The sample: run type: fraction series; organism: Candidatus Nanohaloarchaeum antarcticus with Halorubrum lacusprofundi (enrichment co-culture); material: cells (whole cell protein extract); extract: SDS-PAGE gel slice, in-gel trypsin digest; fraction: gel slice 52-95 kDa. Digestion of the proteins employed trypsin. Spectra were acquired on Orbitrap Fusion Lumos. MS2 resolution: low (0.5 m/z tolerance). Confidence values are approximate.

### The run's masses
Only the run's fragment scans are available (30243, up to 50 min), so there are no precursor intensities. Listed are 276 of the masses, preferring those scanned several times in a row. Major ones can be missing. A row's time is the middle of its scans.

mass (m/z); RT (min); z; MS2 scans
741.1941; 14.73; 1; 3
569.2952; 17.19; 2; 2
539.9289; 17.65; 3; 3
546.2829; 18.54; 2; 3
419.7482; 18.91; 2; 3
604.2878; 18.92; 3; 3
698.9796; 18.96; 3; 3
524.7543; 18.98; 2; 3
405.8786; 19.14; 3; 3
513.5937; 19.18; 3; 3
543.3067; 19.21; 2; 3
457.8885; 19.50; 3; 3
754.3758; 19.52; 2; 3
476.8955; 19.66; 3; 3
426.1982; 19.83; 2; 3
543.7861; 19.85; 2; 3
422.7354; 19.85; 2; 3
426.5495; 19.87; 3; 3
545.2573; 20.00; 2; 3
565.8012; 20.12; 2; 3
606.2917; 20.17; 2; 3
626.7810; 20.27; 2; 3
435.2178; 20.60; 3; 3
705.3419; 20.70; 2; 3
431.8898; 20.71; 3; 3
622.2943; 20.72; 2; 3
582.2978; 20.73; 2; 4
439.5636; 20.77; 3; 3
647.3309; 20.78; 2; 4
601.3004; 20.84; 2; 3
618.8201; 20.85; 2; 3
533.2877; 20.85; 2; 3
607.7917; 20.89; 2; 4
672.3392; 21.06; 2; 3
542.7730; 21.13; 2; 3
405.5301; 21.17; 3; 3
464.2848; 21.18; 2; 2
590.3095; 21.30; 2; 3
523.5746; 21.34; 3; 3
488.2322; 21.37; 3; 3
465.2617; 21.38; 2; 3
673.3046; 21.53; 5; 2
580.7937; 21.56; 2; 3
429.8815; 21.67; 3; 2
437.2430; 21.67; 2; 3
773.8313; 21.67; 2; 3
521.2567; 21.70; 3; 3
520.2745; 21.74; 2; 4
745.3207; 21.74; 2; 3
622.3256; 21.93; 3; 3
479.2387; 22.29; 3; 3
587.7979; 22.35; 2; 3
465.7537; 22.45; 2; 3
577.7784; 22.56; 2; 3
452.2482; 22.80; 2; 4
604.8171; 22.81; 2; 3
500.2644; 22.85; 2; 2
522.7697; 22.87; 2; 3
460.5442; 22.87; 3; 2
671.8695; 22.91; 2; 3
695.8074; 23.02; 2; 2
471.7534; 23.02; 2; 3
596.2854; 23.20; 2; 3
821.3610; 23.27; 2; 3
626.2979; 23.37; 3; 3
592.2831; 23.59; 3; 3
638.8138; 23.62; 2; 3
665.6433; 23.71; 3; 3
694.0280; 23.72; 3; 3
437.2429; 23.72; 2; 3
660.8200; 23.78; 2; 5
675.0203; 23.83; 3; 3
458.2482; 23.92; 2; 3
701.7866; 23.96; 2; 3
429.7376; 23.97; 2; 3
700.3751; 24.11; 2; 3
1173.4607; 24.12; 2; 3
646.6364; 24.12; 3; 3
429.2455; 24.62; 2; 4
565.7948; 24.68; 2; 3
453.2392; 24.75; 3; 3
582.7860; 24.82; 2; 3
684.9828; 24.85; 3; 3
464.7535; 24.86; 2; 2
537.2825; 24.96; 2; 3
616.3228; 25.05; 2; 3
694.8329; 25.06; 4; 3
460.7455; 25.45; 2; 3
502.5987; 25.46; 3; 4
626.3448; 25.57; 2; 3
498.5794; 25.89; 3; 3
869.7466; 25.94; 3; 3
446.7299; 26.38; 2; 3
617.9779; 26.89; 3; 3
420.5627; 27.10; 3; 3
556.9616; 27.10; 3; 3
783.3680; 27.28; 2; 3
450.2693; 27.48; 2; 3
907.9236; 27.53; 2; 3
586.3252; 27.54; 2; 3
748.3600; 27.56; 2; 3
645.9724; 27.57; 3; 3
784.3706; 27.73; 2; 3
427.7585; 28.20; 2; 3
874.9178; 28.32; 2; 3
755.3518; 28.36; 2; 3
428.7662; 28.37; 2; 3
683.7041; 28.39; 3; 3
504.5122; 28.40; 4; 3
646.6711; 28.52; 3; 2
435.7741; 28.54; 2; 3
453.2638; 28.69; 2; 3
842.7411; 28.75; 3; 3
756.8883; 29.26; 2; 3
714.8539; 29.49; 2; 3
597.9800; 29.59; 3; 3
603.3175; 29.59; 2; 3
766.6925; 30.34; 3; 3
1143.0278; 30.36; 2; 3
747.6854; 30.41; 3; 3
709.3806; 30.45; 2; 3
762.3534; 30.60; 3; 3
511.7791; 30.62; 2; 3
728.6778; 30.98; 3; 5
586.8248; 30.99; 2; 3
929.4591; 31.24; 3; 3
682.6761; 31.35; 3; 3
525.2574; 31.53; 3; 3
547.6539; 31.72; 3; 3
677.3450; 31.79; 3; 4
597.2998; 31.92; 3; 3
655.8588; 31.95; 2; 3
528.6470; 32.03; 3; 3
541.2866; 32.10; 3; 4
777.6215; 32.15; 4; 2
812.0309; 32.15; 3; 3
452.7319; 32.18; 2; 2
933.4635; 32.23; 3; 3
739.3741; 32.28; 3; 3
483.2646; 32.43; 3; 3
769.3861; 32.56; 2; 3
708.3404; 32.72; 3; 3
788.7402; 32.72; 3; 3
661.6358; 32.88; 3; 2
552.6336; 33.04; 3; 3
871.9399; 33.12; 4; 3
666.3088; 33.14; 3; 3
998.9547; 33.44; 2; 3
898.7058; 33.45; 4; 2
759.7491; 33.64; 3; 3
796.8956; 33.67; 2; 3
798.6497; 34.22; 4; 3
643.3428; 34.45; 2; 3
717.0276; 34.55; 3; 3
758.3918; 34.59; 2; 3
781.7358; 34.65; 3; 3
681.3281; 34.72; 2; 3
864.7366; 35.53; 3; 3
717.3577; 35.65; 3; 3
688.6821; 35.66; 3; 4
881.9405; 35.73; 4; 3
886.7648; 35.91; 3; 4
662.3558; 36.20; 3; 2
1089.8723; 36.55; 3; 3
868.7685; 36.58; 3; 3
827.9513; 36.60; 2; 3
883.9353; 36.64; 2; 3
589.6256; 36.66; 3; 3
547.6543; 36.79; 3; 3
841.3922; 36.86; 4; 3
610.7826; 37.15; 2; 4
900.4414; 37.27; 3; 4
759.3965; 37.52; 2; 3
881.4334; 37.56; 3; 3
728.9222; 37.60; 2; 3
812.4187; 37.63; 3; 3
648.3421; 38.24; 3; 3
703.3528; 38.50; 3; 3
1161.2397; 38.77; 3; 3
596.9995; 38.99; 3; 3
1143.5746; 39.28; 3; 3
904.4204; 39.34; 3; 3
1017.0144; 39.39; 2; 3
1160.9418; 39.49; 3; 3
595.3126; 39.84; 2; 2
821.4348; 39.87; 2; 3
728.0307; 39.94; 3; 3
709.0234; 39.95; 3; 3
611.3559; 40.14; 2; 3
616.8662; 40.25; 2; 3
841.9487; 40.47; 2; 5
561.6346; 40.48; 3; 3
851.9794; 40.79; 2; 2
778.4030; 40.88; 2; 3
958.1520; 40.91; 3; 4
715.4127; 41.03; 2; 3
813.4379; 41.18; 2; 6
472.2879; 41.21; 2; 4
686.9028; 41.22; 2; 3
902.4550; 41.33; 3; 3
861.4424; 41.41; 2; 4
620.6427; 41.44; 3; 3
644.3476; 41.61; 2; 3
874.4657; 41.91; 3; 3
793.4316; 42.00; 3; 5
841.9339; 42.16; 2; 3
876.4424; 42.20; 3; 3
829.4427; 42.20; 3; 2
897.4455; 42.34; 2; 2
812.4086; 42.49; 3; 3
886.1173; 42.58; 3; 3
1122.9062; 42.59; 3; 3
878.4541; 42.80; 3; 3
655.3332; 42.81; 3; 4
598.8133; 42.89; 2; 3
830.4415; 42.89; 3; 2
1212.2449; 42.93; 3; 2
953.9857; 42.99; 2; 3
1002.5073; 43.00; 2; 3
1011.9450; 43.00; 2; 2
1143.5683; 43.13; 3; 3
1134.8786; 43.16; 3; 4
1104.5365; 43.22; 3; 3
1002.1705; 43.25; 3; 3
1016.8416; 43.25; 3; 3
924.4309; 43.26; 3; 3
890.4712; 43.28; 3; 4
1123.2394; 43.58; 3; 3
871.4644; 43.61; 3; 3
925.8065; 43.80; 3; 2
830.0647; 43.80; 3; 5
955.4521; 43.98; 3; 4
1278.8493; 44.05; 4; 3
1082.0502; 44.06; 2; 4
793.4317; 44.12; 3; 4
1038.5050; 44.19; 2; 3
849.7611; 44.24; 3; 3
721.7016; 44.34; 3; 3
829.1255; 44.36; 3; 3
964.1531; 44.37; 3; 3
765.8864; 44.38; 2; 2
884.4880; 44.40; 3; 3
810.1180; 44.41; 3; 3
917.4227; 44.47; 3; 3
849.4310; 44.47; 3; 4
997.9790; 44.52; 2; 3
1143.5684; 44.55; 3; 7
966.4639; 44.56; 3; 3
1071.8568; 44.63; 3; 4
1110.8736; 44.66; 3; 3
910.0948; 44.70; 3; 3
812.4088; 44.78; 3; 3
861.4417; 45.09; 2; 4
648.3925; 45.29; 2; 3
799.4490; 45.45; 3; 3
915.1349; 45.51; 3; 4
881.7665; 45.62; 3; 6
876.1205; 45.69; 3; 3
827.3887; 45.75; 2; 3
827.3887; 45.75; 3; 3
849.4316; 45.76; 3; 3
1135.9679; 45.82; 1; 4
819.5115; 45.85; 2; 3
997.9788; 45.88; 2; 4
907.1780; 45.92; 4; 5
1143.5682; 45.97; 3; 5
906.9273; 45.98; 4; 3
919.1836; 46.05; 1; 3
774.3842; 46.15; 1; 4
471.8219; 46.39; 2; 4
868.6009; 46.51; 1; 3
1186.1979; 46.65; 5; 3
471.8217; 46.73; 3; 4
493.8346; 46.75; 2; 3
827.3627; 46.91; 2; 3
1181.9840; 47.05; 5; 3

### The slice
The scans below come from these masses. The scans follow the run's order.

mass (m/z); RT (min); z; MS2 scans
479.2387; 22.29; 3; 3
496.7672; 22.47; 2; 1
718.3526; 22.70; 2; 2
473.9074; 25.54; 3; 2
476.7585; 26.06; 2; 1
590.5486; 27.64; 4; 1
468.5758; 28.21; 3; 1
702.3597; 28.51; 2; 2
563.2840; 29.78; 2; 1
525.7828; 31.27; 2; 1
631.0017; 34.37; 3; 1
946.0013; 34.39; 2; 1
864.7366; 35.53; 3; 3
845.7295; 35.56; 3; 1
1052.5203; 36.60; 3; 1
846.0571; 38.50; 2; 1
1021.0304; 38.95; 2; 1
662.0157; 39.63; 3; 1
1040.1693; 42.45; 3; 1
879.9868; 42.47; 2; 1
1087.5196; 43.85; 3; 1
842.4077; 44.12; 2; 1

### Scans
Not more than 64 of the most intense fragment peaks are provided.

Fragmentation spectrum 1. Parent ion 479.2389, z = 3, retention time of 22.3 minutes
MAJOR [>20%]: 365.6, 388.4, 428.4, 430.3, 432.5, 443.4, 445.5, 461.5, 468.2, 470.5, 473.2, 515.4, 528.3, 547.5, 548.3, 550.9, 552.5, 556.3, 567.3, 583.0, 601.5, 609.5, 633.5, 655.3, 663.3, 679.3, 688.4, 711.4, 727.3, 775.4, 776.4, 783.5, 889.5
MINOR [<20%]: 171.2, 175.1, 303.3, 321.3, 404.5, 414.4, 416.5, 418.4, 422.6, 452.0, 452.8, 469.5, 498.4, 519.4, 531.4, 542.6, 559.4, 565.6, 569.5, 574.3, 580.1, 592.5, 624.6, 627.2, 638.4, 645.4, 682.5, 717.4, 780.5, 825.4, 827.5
Candidate sequences:
1. AVTAGM[Oxidation]NPM[Oxidation]DLKR - very strong, 99%
Annotation:
547.5,y9++
633.5,y11++
583.0,y10++
775.4,y6
567.3,b11++
388.4,y6++
889.5,y7
445.5,y7++
776.4,y6 M+1
416.5,y3
175.1,y1
171.2,b2
531.4,y4
303.3,y2

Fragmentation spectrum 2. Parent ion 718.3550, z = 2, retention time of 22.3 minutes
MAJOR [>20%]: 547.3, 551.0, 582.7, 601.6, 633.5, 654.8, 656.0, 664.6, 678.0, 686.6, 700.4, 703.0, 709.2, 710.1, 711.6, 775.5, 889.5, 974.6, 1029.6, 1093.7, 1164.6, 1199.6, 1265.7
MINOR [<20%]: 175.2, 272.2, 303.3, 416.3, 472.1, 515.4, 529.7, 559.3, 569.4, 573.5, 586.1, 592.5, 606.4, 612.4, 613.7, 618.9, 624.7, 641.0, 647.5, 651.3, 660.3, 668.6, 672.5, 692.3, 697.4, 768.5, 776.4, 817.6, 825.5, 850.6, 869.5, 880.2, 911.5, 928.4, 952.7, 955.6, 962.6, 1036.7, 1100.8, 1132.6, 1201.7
Same neutral mass as scan 1, in a different charge state and at about the same time. The peaks in common include scan 1's y1, y2, y3, y6, y7 and y11++.
Candidate sequences:
1. AVTAGM[Oxidation]NPM[Oxidation]DLKR - very strong, 99%
Annotation:
709.2,precursor-H2O++
633.5,y11++
775.5,y6
1093.7,y9
547.3,b6
889.5,y7
1164.6,y10
1265.7,y11
272.2,b3
1036.7,y8
776.4,y6 M+1
303.3,y2
175.2,y1
416.3,y3

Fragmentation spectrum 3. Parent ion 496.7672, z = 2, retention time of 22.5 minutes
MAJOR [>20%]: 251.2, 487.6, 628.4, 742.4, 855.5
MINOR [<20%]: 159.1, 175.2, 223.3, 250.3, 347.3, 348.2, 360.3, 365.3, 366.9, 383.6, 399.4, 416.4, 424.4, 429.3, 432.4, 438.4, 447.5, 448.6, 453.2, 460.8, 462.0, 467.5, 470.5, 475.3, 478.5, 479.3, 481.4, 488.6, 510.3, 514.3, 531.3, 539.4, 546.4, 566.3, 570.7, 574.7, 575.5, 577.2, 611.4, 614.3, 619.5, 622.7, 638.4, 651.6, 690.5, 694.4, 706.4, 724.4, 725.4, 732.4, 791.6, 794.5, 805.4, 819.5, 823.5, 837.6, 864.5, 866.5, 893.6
Candidate sequences:
1. HLNPDLQR - very strong, 99%
Annotation:
742.4,y6
855.5,y7
628.4,y5
487.6,precursor-H2O++
251.2,b2
223.3,a2
347.3,b3-H2O
416.4,y3
725.4,y6-NH3
365.3,b3
577.2,b5
175.2,y1
531.3,y4
690.5,b6
611.4,y5-NH3
837.6,y7-H2O
724.4,y6-H2O

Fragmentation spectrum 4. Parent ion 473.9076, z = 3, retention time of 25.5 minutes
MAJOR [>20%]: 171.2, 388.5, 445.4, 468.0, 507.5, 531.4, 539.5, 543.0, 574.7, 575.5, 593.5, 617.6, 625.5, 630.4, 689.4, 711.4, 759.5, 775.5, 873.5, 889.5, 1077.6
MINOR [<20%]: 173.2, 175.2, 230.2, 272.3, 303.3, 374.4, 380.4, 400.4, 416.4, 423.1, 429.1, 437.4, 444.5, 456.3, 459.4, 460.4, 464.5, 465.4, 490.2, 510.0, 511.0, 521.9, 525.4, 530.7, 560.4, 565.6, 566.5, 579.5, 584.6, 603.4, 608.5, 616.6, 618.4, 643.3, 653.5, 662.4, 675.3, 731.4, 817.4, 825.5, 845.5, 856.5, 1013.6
Relative to scan 1, the neutral mass is about 15.99 Da lighter. Recurring here: scan 1's b2, y1, y2, y3 and y4. Shifted by that mass, divided by the ion's charge: scan 1's y6 to 759.5, y6++ to 380.4, y7 to 873.5, y7++ to 437.4, y9++ to 539.5.
Candidate sequences:
1. AVTAGM[Oxidation]NPMDLKR - very strong, 98%
Annotation:
625.5,y11++
539.5,y9++
759.5,y6
574.7,y10++
873.5,y7
531.4,y4
1077.6,y9
889.5,b9
171.2,b2
445.4,b9++
468.0,precursor-H2O+++
416.4,y3
511.0,y8++
437.4,y7++
272.3,b3
175.2,y1
380.4,y6++
856.5,y7-NH3
643.3,b7-H2O
400.4,b5
662.4,y5
303.3,y2

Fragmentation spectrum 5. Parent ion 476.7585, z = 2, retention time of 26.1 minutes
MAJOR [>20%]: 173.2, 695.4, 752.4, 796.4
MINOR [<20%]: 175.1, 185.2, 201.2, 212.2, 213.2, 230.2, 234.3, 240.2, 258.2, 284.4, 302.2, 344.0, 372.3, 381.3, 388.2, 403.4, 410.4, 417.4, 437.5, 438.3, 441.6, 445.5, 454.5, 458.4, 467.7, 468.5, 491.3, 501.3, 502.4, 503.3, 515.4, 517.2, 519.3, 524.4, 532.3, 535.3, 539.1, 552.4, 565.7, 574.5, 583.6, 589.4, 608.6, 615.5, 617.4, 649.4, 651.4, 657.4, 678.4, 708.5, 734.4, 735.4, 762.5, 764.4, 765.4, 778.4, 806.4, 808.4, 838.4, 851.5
Candidate sequences:
1. TVTVNGFSK - very strong, 99%
Annotation:
752.4,y7
173.2,a2
552.4,y5
417.4,y8-H2O++
651.4,y6
201.2,b2
806.4,b8
734.4,y7-H2O
438.3,y4
515.4,b5
851.5,y8
381.3,y3
302.2,b3
535.3,y5-NH3
234.3,y2

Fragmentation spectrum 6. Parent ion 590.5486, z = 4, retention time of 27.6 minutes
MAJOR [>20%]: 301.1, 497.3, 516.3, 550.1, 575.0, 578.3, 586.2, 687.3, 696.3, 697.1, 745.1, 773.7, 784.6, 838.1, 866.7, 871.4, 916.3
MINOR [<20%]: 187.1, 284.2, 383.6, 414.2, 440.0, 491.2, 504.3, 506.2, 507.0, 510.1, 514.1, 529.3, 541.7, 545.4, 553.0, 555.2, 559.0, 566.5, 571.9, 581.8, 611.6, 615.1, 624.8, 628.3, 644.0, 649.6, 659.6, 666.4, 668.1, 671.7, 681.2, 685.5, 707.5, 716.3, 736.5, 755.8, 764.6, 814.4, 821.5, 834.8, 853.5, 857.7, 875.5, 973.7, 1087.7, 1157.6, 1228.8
Candidate sequences:
1. YHLDVGEGPGSVHHMVALRER - very strong, 99%
Annotation:
773.7,y14++
866.7,y16++
745.1,y13++
516.3,y14+++
497.3,y13+++
301.1,b2
575.0,y9++
586.2,precursor-H2O++++
916.3,y17++
838.1,y15++
578.3,y16+++
687.3,y19+++ or y12-H2O++
871.4,b8
696.3,y12++
973.7,y18++
649.6,y18+++
414.2,b3
685.5,b6
668.1,y11++
504.3,b10-H2O++
624.8,y10++
628.3,b5
764.6,y14-H2O++
529.3,b4
814.4,b7
853.5,b8-H2O

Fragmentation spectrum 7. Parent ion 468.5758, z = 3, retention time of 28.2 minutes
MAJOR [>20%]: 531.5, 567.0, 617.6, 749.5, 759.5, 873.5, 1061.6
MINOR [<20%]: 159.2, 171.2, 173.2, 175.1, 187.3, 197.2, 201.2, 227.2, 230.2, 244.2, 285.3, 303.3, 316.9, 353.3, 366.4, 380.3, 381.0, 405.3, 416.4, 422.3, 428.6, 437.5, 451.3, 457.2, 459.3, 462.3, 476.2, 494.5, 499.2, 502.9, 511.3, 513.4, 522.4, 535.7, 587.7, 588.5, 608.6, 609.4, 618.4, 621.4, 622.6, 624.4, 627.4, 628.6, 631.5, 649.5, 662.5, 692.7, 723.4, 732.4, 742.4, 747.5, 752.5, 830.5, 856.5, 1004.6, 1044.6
Against scan 4, the neutral mass is about 16.00 Da lighter. Shared peaks include scan 4's b2, y1, y2, y3, y5, y6 and y6++. Moved by the same mass, divided by the ion's charge: that scan's y8++ to 502.9, y9 to 1061.6, y10++ to 567.0, y11++ to 617.6.
Candidate sequences:
1. AVTAGMNPMDLKR - very strong, 99%
Annotation:
759.5,y6
531.5,y4 or y9++
873.5,y7 or b9
617.6,y11++
1061.6,y9
567.0,y10++
437.5,y7++ or b9++
380.3,y6++
171.2,b2
522.4,y9-H2O++
502.9,y8++
856.5,y7-NH3 or b9-NH3
627.4,b7-H2O
662.5,y5
1004.6,y8
608.6,y11-H2O++
416.4,y3
742.4,b8
303.3,y2
1044.6,y9-NH3
175.1,y1
628.6,b7-H2O M+1
285.3,y2-H2O

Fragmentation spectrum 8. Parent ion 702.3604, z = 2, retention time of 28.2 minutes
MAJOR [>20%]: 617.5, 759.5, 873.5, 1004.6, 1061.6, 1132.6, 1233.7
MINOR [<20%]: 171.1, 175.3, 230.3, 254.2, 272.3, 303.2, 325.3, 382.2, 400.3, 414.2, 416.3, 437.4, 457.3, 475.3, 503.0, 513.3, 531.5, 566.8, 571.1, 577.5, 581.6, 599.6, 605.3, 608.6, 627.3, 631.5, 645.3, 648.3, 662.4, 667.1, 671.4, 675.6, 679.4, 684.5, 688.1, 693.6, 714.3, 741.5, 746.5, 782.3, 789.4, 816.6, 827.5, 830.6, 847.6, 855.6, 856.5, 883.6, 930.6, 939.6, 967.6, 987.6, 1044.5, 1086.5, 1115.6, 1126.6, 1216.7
Same neutral mass as scan 7, at another charge and at about the same time. Shared peaks include that scan's y2, y3, y5, y6, y8, y9, y10++ and y11++.
Candidate sequences:
1. AVTAGMNPMDLKR - very strong, 99%
Annotation:
1061.6,y9
759.5,y6
1233.7,y11
873.5,y7
1132.6,y10
617.5,y11++
1004.6,y8
531.5,y4 or y9++
566.8,y10++
856.5,y7-NH3 or b9-NH3
1044.5,y9-NH3
272.3,b3
416.3,y3
693.6,precursor-H2O++
171.1,b2
437.4,y7++
608.6,y11-H2O++
254.2,b3-H2O
325.3,b4-H2O
645.3,b7
662.4,y5
400.3,b5
1115.6,y10-NH3
627.3,b7-H2O
741.5,y6-H2O
987.6,y8-NH3
175.3,y1
303.2,y2
382.2,b5-H2O

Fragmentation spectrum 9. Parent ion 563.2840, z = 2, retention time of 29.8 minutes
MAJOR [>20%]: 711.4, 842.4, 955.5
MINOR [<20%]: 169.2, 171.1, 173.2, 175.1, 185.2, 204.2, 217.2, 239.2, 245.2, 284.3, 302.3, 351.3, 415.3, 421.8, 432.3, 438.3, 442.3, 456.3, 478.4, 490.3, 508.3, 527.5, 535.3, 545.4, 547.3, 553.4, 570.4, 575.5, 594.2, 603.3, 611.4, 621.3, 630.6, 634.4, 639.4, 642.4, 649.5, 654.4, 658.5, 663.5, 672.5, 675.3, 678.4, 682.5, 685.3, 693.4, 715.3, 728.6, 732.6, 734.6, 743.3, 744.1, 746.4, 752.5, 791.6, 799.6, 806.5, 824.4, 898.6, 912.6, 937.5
Candidate sequences:
1. AVIMGTDSFGK - very strong, 99%
Annotation:
842.4,y8
711.4,y7
955.5,y9
284.3,b3
171.1,b2
654.4,y6
438.3,y4
693.4,y7-H2O
553.4,y5
824.4,y8-H2O
478.4,y9++
351.3,y3
937.5,y9-H2O
545.4,a6
204.2,y2
421.8,y8++
535.3,y5-H2O

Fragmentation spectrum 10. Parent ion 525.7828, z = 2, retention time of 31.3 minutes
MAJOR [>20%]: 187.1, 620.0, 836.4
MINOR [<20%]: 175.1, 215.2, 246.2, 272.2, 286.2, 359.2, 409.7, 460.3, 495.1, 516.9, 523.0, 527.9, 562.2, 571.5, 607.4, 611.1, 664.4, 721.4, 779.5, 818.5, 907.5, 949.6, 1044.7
Candidate sequences:
1. TLGDGFTIAR - very strong, 99%
Annotation:
836.4,y8
187.1,a2
664.4,y6
779.5,y7
460.3,y4
215.2,b2
607.4,y5
818.5,y8-H2O
949.6,y9
516.9,precursor-H2O++
272.2,b3
246.2,y2
175.1,y1

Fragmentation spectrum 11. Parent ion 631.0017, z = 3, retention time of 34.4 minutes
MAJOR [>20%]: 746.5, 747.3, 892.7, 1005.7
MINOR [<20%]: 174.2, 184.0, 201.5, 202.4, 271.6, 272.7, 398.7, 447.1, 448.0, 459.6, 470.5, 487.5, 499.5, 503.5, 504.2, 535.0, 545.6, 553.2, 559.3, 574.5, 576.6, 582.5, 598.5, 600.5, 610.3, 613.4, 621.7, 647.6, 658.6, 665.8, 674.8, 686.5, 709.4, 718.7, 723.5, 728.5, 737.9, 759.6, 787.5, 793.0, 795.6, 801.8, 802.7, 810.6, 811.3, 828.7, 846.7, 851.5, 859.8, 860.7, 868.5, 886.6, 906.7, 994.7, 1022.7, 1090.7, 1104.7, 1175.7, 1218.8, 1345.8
Candidate sequences:
1. EAAQGSENVIPHIIDAVK - very strong, 99%
Annotation:
892.7,y8
1005.7,y9
746.5,y14++
801.8,y15-H2O++ or y15-NH3++
447.1,y8++
553.2,y10++
535.0,y15-H2O+++
658.6,y6
795.6,y7
1218.8,y11
1104.7,y10
545.6,y5
868.5,b9-H2O
886.6,b9
787.5,b8
503.5,y9++
810.6,y15++

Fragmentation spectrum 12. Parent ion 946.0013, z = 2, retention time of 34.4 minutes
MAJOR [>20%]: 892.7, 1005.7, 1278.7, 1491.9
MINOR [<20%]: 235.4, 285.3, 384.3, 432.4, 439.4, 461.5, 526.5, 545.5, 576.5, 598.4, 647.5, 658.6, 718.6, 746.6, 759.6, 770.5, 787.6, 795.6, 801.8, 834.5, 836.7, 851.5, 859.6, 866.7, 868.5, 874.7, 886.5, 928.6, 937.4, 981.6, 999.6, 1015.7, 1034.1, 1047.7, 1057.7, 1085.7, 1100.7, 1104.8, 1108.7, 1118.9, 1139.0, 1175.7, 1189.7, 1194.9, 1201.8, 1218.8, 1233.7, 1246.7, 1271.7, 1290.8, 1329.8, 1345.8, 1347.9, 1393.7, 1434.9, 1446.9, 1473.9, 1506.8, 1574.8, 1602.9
Same neutral mass as scan 11, in a different charge state and at about the same time. The peaks in common include that scan's y5, y6, y7, y8, y9, y10, y11 and y14++.
Candidate sequences:
1. EAAQGSENVIPHIIDAVK - very strong, 99%
Annotation:
892.7,y8
1491.9,y14
1005.7,y9
746.6,y14++
1218.8,y11
1347.9,y12
1434.9,y13
868.5,b9-H2O
1104.8,y10
545.5,y5
886.5,b9
658.6,y6
795.6,y7
787.6,b8
432.4,y4
1473.9,y14-H2O
874.7,y8-H2O
1574.8,b15
759.6,a8
999.6,b10
770.5,b8-NH3
439.4,b5-H2O
1201.8,y11-NH3
1233.7,b12
1602.9,y15-NH3
981.6,b10-H2O
526.5,b6-H2O

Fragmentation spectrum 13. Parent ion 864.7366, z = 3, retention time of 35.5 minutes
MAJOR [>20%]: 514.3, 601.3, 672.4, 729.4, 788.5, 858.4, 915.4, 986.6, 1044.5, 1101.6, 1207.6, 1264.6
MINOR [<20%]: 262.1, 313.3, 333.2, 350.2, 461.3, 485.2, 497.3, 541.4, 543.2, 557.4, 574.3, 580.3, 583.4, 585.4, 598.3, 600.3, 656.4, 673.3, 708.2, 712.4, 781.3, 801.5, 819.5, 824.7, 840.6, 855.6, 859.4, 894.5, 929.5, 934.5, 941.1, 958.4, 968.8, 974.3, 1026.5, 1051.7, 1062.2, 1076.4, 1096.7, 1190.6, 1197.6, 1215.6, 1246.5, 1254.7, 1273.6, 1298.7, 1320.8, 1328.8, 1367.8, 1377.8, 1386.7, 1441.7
Candidate sequences:
1. NFAQLVDPD[Carbamidomethyl]NTIYDAEGASPNGAR - weak, 45%
2. NFAQLVDPDNTIYD[Carbamidomethyl]AEGASPNGAR - very weak, 15%
3. NFAQLVDPDNTIYDAE[Carbamidomethyl]GASPNGAR - very weak, 5%
Annotation, assuming the first:
729.4,y8
601.3,y6
1207.6,y12
514.3,y5
858.4,y9
672.4,y7
1044.5,y11
788.5,b7
929.5,y10
574.3,b5
461.3,b4
333.2,b3
262.1,b2
656.4,b6-NH3
1190.6,y12-NH3
557.4,b5-NH3
1320.8,y13
1254.7,b11-H2O
497.3,y5-NH3
583.4,y6-H2O
1026.5,y11-H2O
712.4,y8-NH3
859.4,y9 M+1
1367.8,b12-H2O

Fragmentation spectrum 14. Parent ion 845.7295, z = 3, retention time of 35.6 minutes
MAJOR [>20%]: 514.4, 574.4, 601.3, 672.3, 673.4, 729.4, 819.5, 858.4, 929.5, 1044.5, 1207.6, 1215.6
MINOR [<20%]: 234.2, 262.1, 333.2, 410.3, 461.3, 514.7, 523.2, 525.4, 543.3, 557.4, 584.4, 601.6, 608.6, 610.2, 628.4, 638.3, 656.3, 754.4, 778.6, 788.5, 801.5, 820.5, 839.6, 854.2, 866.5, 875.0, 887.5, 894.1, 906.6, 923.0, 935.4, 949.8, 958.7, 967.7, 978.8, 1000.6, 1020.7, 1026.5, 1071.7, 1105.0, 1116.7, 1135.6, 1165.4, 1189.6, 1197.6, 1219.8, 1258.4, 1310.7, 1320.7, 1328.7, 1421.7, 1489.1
Candidate sequences:
1. NFAQLVDPDNTIYDAEGASPNGAR - very strong, 99%
Annotation:
1207.6,y12
729.4,y8
858.4,y9
929.5,y10
1044.5,y11
601.3,y6
673.4,b6
514.4,y5
574.4,b5
1215.6,b11
672.3,y7
1320.7,y13
788.5,b7
1197.6,b11-H2O
461.3,b4
839.6,b15++
1026.5,y11-H2O
262.1,b2
1189.6,y12-H2O
1328.7,b12
333.2,b3
557.4,b5-NH3
234.2,a2
1421.7,y14
923.0,y18-H2O++
1310.7,b12-H2O
584.4,y6-NH3
1000.6,b9

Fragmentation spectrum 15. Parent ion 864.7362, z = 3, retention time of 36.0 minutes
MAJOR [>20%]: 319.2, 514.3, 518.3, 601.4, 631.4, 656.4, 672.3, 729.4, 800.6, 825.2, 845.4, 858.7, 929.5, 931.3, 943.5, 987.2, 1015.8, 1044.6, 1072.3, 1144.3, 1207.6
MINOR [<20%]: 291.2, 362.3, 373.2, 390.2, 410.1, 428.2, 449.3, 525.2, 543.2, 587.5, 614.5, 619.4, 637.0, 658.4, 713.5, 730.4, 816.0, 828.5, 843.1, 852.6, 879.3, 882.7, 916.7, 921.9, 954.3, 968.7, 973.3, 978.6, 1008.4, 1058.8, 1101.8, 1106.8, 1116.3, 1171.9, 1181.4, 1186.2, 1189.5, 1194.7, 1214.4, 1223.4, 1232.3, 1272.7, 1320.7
Against scan 14, the neutral mass is about 57.02 Da heavier. The peaks in common include that scan's y5, y6, y7, y8, y10, y11, y12 and y13. Moved by the same mass: that scan's b2 to 319.2, b3 to 390.2, b4 to 518.3, b5 to 631.4, b7 to 845.4.
Candidate sequences:
1. [Carbamidomethyl]-NFAQLVDPDNTIYDAEGASPNGAR - moderate, 75%
Annotation:
1207.6,y12
729.4,y8
929.5,y10
1044.6,y11
631.4,b5
601.4,y6
514.3,y5
672.3,y7
319.2,b2
845.4,b7
518.3,b4
1320.7,y13
291.2,a2
828.5,b7-NH3
390.2,b3
1189.5,y12-H2O
1272.7,b11
362.3,a3
373.2,b3-NH3

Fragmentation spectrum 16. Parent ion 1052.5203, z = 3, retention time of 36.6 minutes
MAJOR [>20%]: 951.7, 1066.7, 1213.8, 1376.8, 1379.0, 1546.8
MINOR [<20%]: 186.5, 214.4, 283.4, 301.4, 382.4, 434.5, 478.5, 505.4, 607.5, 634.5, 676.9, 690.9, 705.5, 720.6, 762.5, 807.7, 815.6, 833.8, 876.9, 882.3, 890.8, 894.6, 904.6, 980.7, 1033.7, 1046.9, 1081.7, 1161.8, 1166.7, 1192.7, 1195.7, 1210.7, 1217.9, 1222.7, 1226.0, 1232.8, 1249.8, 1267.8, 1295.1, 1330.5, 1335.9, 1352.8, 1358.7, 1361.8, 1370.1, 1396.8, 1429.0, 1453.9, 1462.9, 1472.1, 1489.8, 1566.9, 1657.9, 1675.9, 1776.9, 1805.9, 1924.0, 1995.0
Candidate sequences:
1. NVSVPAHQAEKAFTEGIYFDGSSIEGFVR - very strong, 99%
Annotation:
1376.8,y12
1379.0,y25++
1213.8,y11
951.7,y9
1066.7,y10
1546.8,y14
283.4,b3-H2O
1472.1,y27++
1776.9,y16
1675.9,y15
214.4,b2
833.8,b8
1489.8,y13
1924.0,y17
186.5,a2
1370.1,y25-H2O++
1295.1,y23++
1995.0,y18
478.5,y4
382.4,b4-H2O
1033.7,b10
807.7,y7
894.6,y8
1161.8,b11
815.6,b8-H2O
301.4,b3
1330.5,y24++
904.6,b9
1358.7,y12-H2O
720.6,y6
1046.9,precursor-H2O+++
1361.8,b13-H2O
1232.8,b12
1195.7,y11-H2O
890.8,b17++
705.5,b7
1657.9,y15-H2O

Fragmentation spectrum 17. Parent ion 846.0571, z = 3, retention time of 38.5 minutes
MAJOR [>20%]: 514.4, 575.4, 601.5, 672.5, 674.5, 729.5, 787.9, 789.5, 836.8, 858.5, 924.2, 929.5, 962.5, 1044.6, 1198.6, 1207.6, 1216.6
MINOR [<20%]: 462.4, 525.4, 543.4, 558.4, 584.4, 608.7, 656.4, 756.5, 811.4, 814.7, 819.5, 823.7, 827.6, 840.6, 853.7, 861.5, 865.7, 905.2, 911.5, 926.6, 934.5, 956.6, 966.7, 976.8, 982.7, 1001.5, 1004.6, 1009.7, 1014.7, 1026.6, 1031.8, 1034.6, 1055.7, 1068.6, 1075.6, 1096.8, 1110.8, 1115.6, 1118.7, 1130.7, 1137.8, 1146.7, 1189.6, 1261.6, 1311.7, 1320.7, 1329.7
Compared with scan 14, the neutral mass is about 0.98 Da heavier. The peaks in common include scan 14's y6, y7, y8, y9, y10, y11, y12 and y13.
Candidate sequences:
1. N[Deamidated]FAQLVDPDNTIYDAEGASPNGAR - moderate, 80%
2. NFAQ[Deamidated]LVDPDNTIYDAEGASPNGAR - very weak, 15%
Annotation, assuming the first:
729.5,y8
1207.6,y12
858.5,y9
1044.6,y11
601.5,y6
929.5,y10
514.4,y5
674.5,b6
1216.6,b11
789.5,b7
575.4,b5
672.5,y7
1198.6,b11-H2O
924.2,b17-H2O++
656.4,b12-H2O++ or b6-H2O
558.4,b5-NH3 or b10++
462.4,b4
1115.6,b10
1320.7,y13
1329.7,b12
911.5,y10-H2O
1311.7,b12-H2O
1001.5,b9
1137.8,y22++

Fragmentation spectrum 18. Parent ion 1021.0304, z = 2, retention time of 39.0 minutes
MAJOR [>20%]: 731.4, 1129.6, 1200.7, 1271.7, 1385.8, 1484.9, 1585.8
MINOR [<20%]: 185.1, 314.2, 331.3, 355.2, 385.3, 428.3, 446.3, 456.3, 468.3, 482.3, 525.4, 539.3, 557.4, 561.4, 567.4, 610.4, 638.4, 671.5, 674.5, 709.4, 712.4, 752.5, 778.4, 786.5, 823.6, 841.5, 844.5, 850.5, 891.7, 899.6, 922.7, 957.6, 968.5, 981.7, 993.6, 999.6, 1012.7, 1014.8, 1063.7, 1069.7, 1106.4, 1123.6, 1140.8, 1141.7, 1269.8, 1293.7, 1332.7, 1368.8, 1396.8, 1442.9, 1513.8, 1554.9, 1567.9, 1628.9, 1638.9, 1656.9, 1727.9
Candidate sequences:
1. ALEAATVNAAD[Carbamidomethyl]LLGLDDVGR - moderate, 75%
Annotation:
1385.8,y13
1585.8,y15
1200.7,y11
1484.9,y14
1271.7,y12
731.4,y7
1129.6,y10
1656.9,y16
844.5,y8
539.3,b6-H2O
957.6,y9
1368.8,y13-NH3
1727.9,y17
446.3,y4
331.3,y3
314.2,b3
385.3,b4
638.4,b7-H2O
561.4,y5
456.3,b5
557.4,b6
841.5,b9
1293.7,b13-NH3
674.5,y6
185.1,b2
752.5,b8-H2O
1638.9,y16-H2O
823.6,b9-H2O

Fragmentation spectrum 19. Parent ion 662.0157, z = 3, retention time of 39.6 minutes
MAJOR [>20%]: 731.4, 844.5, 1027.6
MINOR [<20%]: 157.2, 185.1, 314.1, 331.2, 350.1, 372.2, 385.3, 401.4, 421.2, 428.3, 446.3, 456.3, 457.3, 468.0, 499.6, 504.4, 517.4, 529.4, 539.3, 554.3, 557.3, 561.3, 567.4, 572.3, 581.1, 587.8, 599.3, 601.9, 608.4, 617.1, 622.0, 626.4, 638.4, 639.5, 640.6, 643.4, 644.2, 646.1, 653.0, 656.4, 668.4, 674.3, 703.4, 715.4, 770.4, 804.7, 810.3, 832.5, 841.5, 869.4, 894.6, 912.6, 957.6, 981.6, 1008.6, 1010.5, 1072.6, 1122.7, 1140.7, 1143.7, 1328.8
Candidate sequences:
1. ALEAATVNAADLLGLDDVGR - very strong, 99%
Annotation:
731.4,y7
844.5,y8
1027.6,b11
561.3,y5
1072.6,y10
638.4,b7-H2O
674.3,y6
703.4,b15-H2O++
446.3,y4
841.5,b9
1140.7,b12
572.3,y11++
957.6,y9
331.2,y3
1328.8,y13
539.3,b6-H2O
1143.7,y11
456.3,b5
385.3,b4
557.3,b6
1122.7,b12-H2O
185.1,b2
639.5,b7-H2O M+1
912.6,b10
770.4,b8

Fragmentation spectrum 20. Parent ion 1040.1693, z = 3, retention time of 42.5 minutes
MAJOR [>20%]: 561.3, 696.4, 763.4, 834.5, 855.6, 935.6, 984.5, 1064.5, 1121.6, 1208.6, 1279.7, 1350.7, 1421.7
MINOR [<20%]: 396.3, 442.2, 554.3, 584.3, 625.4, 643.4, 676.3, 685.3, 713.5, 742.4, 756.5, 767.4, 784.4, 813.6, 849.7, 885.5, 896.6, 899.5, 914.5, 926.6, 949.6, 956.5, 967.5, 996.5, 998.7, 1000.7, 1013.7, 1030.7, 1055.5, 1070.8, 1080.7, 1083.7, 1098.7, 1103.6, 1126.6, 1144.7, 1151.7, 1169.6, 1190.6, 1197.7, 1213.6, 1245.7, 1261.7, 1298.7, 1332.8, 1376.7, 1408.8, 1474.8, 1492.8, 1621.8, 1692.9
Candidate sequences:
1. GAATIASAAAEALAEQAEAAAASGETASDPAAFR - very strong, 99%
Annotation:
561.3,y5
1208.6,y12
1121.6,y11
1279.7,y13
1350.7,y14
935.6,y9
1064.5,y10
763.4,y7
834.5,y8
1421.7,y15
696.4,b9-H2O
1492.8,y16
676.3,y6
914.5,b11
625.4,b8-H2O
967.5,b12-H2O
1080.7,b13-H2O
1098.7,b13
1169.6,b14
643.4,b8
767.4,b10-H2O
1190.6,y12-H2O
1083.7,b25-H2O++
1621.8,y17
896.6,b11-H2O
849.7,b19++
396.3,b5-H2O
554.3,b7-H2O
1298.7,b15
1151.7,b14-H2O
1408.8,b16-H2O
1692.9,y18

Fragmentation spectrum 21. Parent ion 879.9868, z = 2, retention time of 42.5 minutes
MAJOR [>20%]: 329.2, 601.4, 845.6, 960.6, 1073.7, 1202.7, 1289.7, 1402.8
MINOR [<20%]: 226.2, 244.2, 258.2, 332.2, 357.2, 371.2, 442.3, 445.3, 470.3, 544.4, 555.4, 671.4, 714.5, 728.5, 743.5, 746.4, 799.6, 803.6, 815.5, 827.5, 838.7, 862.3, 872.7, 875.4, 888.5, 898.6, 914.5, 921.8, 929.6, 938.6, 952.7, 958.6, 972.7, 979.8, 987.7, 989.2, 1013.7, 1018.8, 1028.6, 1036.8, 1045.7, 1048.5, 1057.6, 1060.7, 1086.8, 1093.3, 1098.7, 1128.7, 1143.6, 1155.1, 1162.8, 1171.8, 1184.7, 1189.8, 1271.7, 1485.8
Candidate sequences:
1. VSGLISELDMLGVINAK - very strong, 99%
Annotation:
1289.7,y12
1402.8,y13
1073.7,y10
601.4,y6
960.6,y9
1202.7,y11
845.6,y8
329.2,a4
357.2,b4
445.3,y4
714.5,y7
244.2,b3
1271.7,y12-H2O
914.5,b9
226.2,b3-H2O
799.6,b8
442.3,a5
827.5,y8-H2O
332.2,y3
544.4,y5
1184.7,y11-H2O
470.3,b5
1045.7,b10

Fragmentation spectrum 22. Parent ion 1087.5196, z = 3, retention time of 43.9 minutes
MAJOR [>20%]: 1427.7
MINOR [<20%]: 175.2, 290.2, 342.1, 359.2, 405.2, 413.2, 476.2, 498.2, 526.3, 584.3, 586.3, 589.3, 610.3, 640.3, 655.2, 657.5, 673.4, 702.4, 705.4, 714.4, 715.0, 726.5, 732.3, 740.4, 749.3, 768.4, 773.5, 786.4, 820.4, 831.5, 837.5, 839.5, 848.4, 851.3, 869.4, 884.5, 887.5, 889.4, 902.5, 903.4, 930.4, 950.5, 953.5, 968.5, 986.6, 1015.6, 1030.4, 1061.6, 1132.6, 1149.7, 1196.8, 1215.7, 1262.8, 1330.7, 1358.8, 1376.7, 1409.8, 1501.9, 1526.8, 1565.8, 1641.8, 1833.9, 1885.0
Candidate sequences:
1. ETQGGEALTVYNLDQDVPDEAIEALLADDR - very strong, 99%
Annotation:
1427.7,y13
902.5,y8
1015.6,y9
773.5,y7
1215.7,y11
589.3,y5
655.2,b7-H2O
476.2,y4
968.5,b10-H2O
1526.8,y14
702.4,y6
1641.8,y15
1330.7,y12
869.4,b9-H2O
342.1,b3-NH3
290.2,y2
986.6,b10
768.4,b8-H2O
786.4,b8
903.4,y8 M+1
1376.7,b13
673.4,b7
1132.6,b11-NH3
584.3,b6-H2O
1149.7,b11
887.5,b9
405.2,y3
1885.0,y17
1358.8,b13-H2O
175.2,y1
1833.9,b17
359.2,b3
714.4,y13++
884.5,y8-H2O

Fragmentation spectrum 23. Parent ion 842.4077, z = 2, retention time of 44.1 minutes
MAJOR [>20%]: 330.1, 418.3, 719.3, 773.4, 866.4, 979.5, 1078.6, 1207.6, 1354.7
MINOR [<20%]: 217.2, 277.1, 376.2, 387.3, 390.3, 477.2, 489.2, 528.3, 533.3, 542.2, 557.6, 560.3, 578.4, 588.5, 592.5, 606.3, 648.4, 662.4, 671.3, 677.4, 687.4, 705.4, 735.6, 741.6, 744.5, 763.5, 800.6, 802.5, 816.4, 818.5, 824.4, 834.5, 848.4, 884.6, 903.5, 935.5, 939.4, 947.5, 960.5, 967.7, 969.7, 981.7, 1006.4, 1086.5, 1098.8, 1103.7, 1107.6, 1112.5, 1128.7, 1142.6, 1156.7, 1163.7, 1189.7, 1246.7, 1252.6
Candidate sequences:
1. TDIFEVLFGEDAEAK - very strong, 99%
Annotation:
866.4,y8
979.5,y9
719.3,y7
1207.6,y11
1078.6,y10
1354.7,y12
330.1,b3
418.3,y4
606.3,b5
705.4,b6
217.2,b2
687.4,b6-H2O
533.3,y5
848.4,y8-H2O
677.4,a6
477.2,b4
947.5,b8-H2O
662.4,y6
578.4,a5
818.5,b7

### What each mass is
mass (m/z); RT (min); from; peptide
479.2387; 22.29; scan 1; AVTAGM[Oxidation]NPM[Oxidation]DLKR
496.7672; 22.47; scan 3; HLNPDLQR
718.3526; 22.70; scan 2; AVTAGM[Oxidation]NPM[Oxidation]DLKR
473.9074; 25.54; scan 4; AVTAGM[Oxidation]NPMDLKR
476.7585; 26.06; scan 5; TVTVNGFSK
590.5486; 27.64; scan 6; YHLDVGEGPGSVHHMVALRER
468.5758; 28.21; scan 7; AVTAGMNPMDLKR
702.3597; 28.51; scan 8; AVTAGMNPMDLKR
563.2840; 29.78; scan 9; AVIMGTDSFGK
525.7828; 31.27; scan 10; TLGDGFTIAR
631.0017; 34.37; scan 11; EAAQGSENVIPHIIDAVK
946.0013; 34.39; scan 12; EAAQGSENVIPHIIDAVK
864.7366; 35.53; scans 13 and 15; [Carbamidomethyl]-NFAQLVDPDNTIYDAEGASPNGAR (uncertain)
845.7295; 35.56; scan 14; NFAQLVDPDNTIYDAEGASPNGAR
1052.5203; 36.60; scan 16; NVSVPAHQAEKAFTEGIYFDGSSIEGFVR
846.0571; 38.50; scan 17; N[Deamidated]FAQLVDPDNTIYDAEGASPNGAR (site uncertain)
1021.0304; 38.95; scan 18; ALEAATVNAAD[Carbamidomethyl]LLGLDDVGR (uncertain)
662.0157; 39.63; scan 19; ALEAATVNAADLLGLDDVGR
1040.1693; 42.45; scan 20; GAATIASAAAEALAEQAEAAAASGETASDPAAFR
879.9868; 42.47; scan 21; VSGLISELDMLGVINAK
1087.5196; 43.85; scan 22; ETQGGEALTVYNLDQDVPDEAIEALLADDR
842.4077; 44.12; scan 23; TDIFEVLFGEDAEAK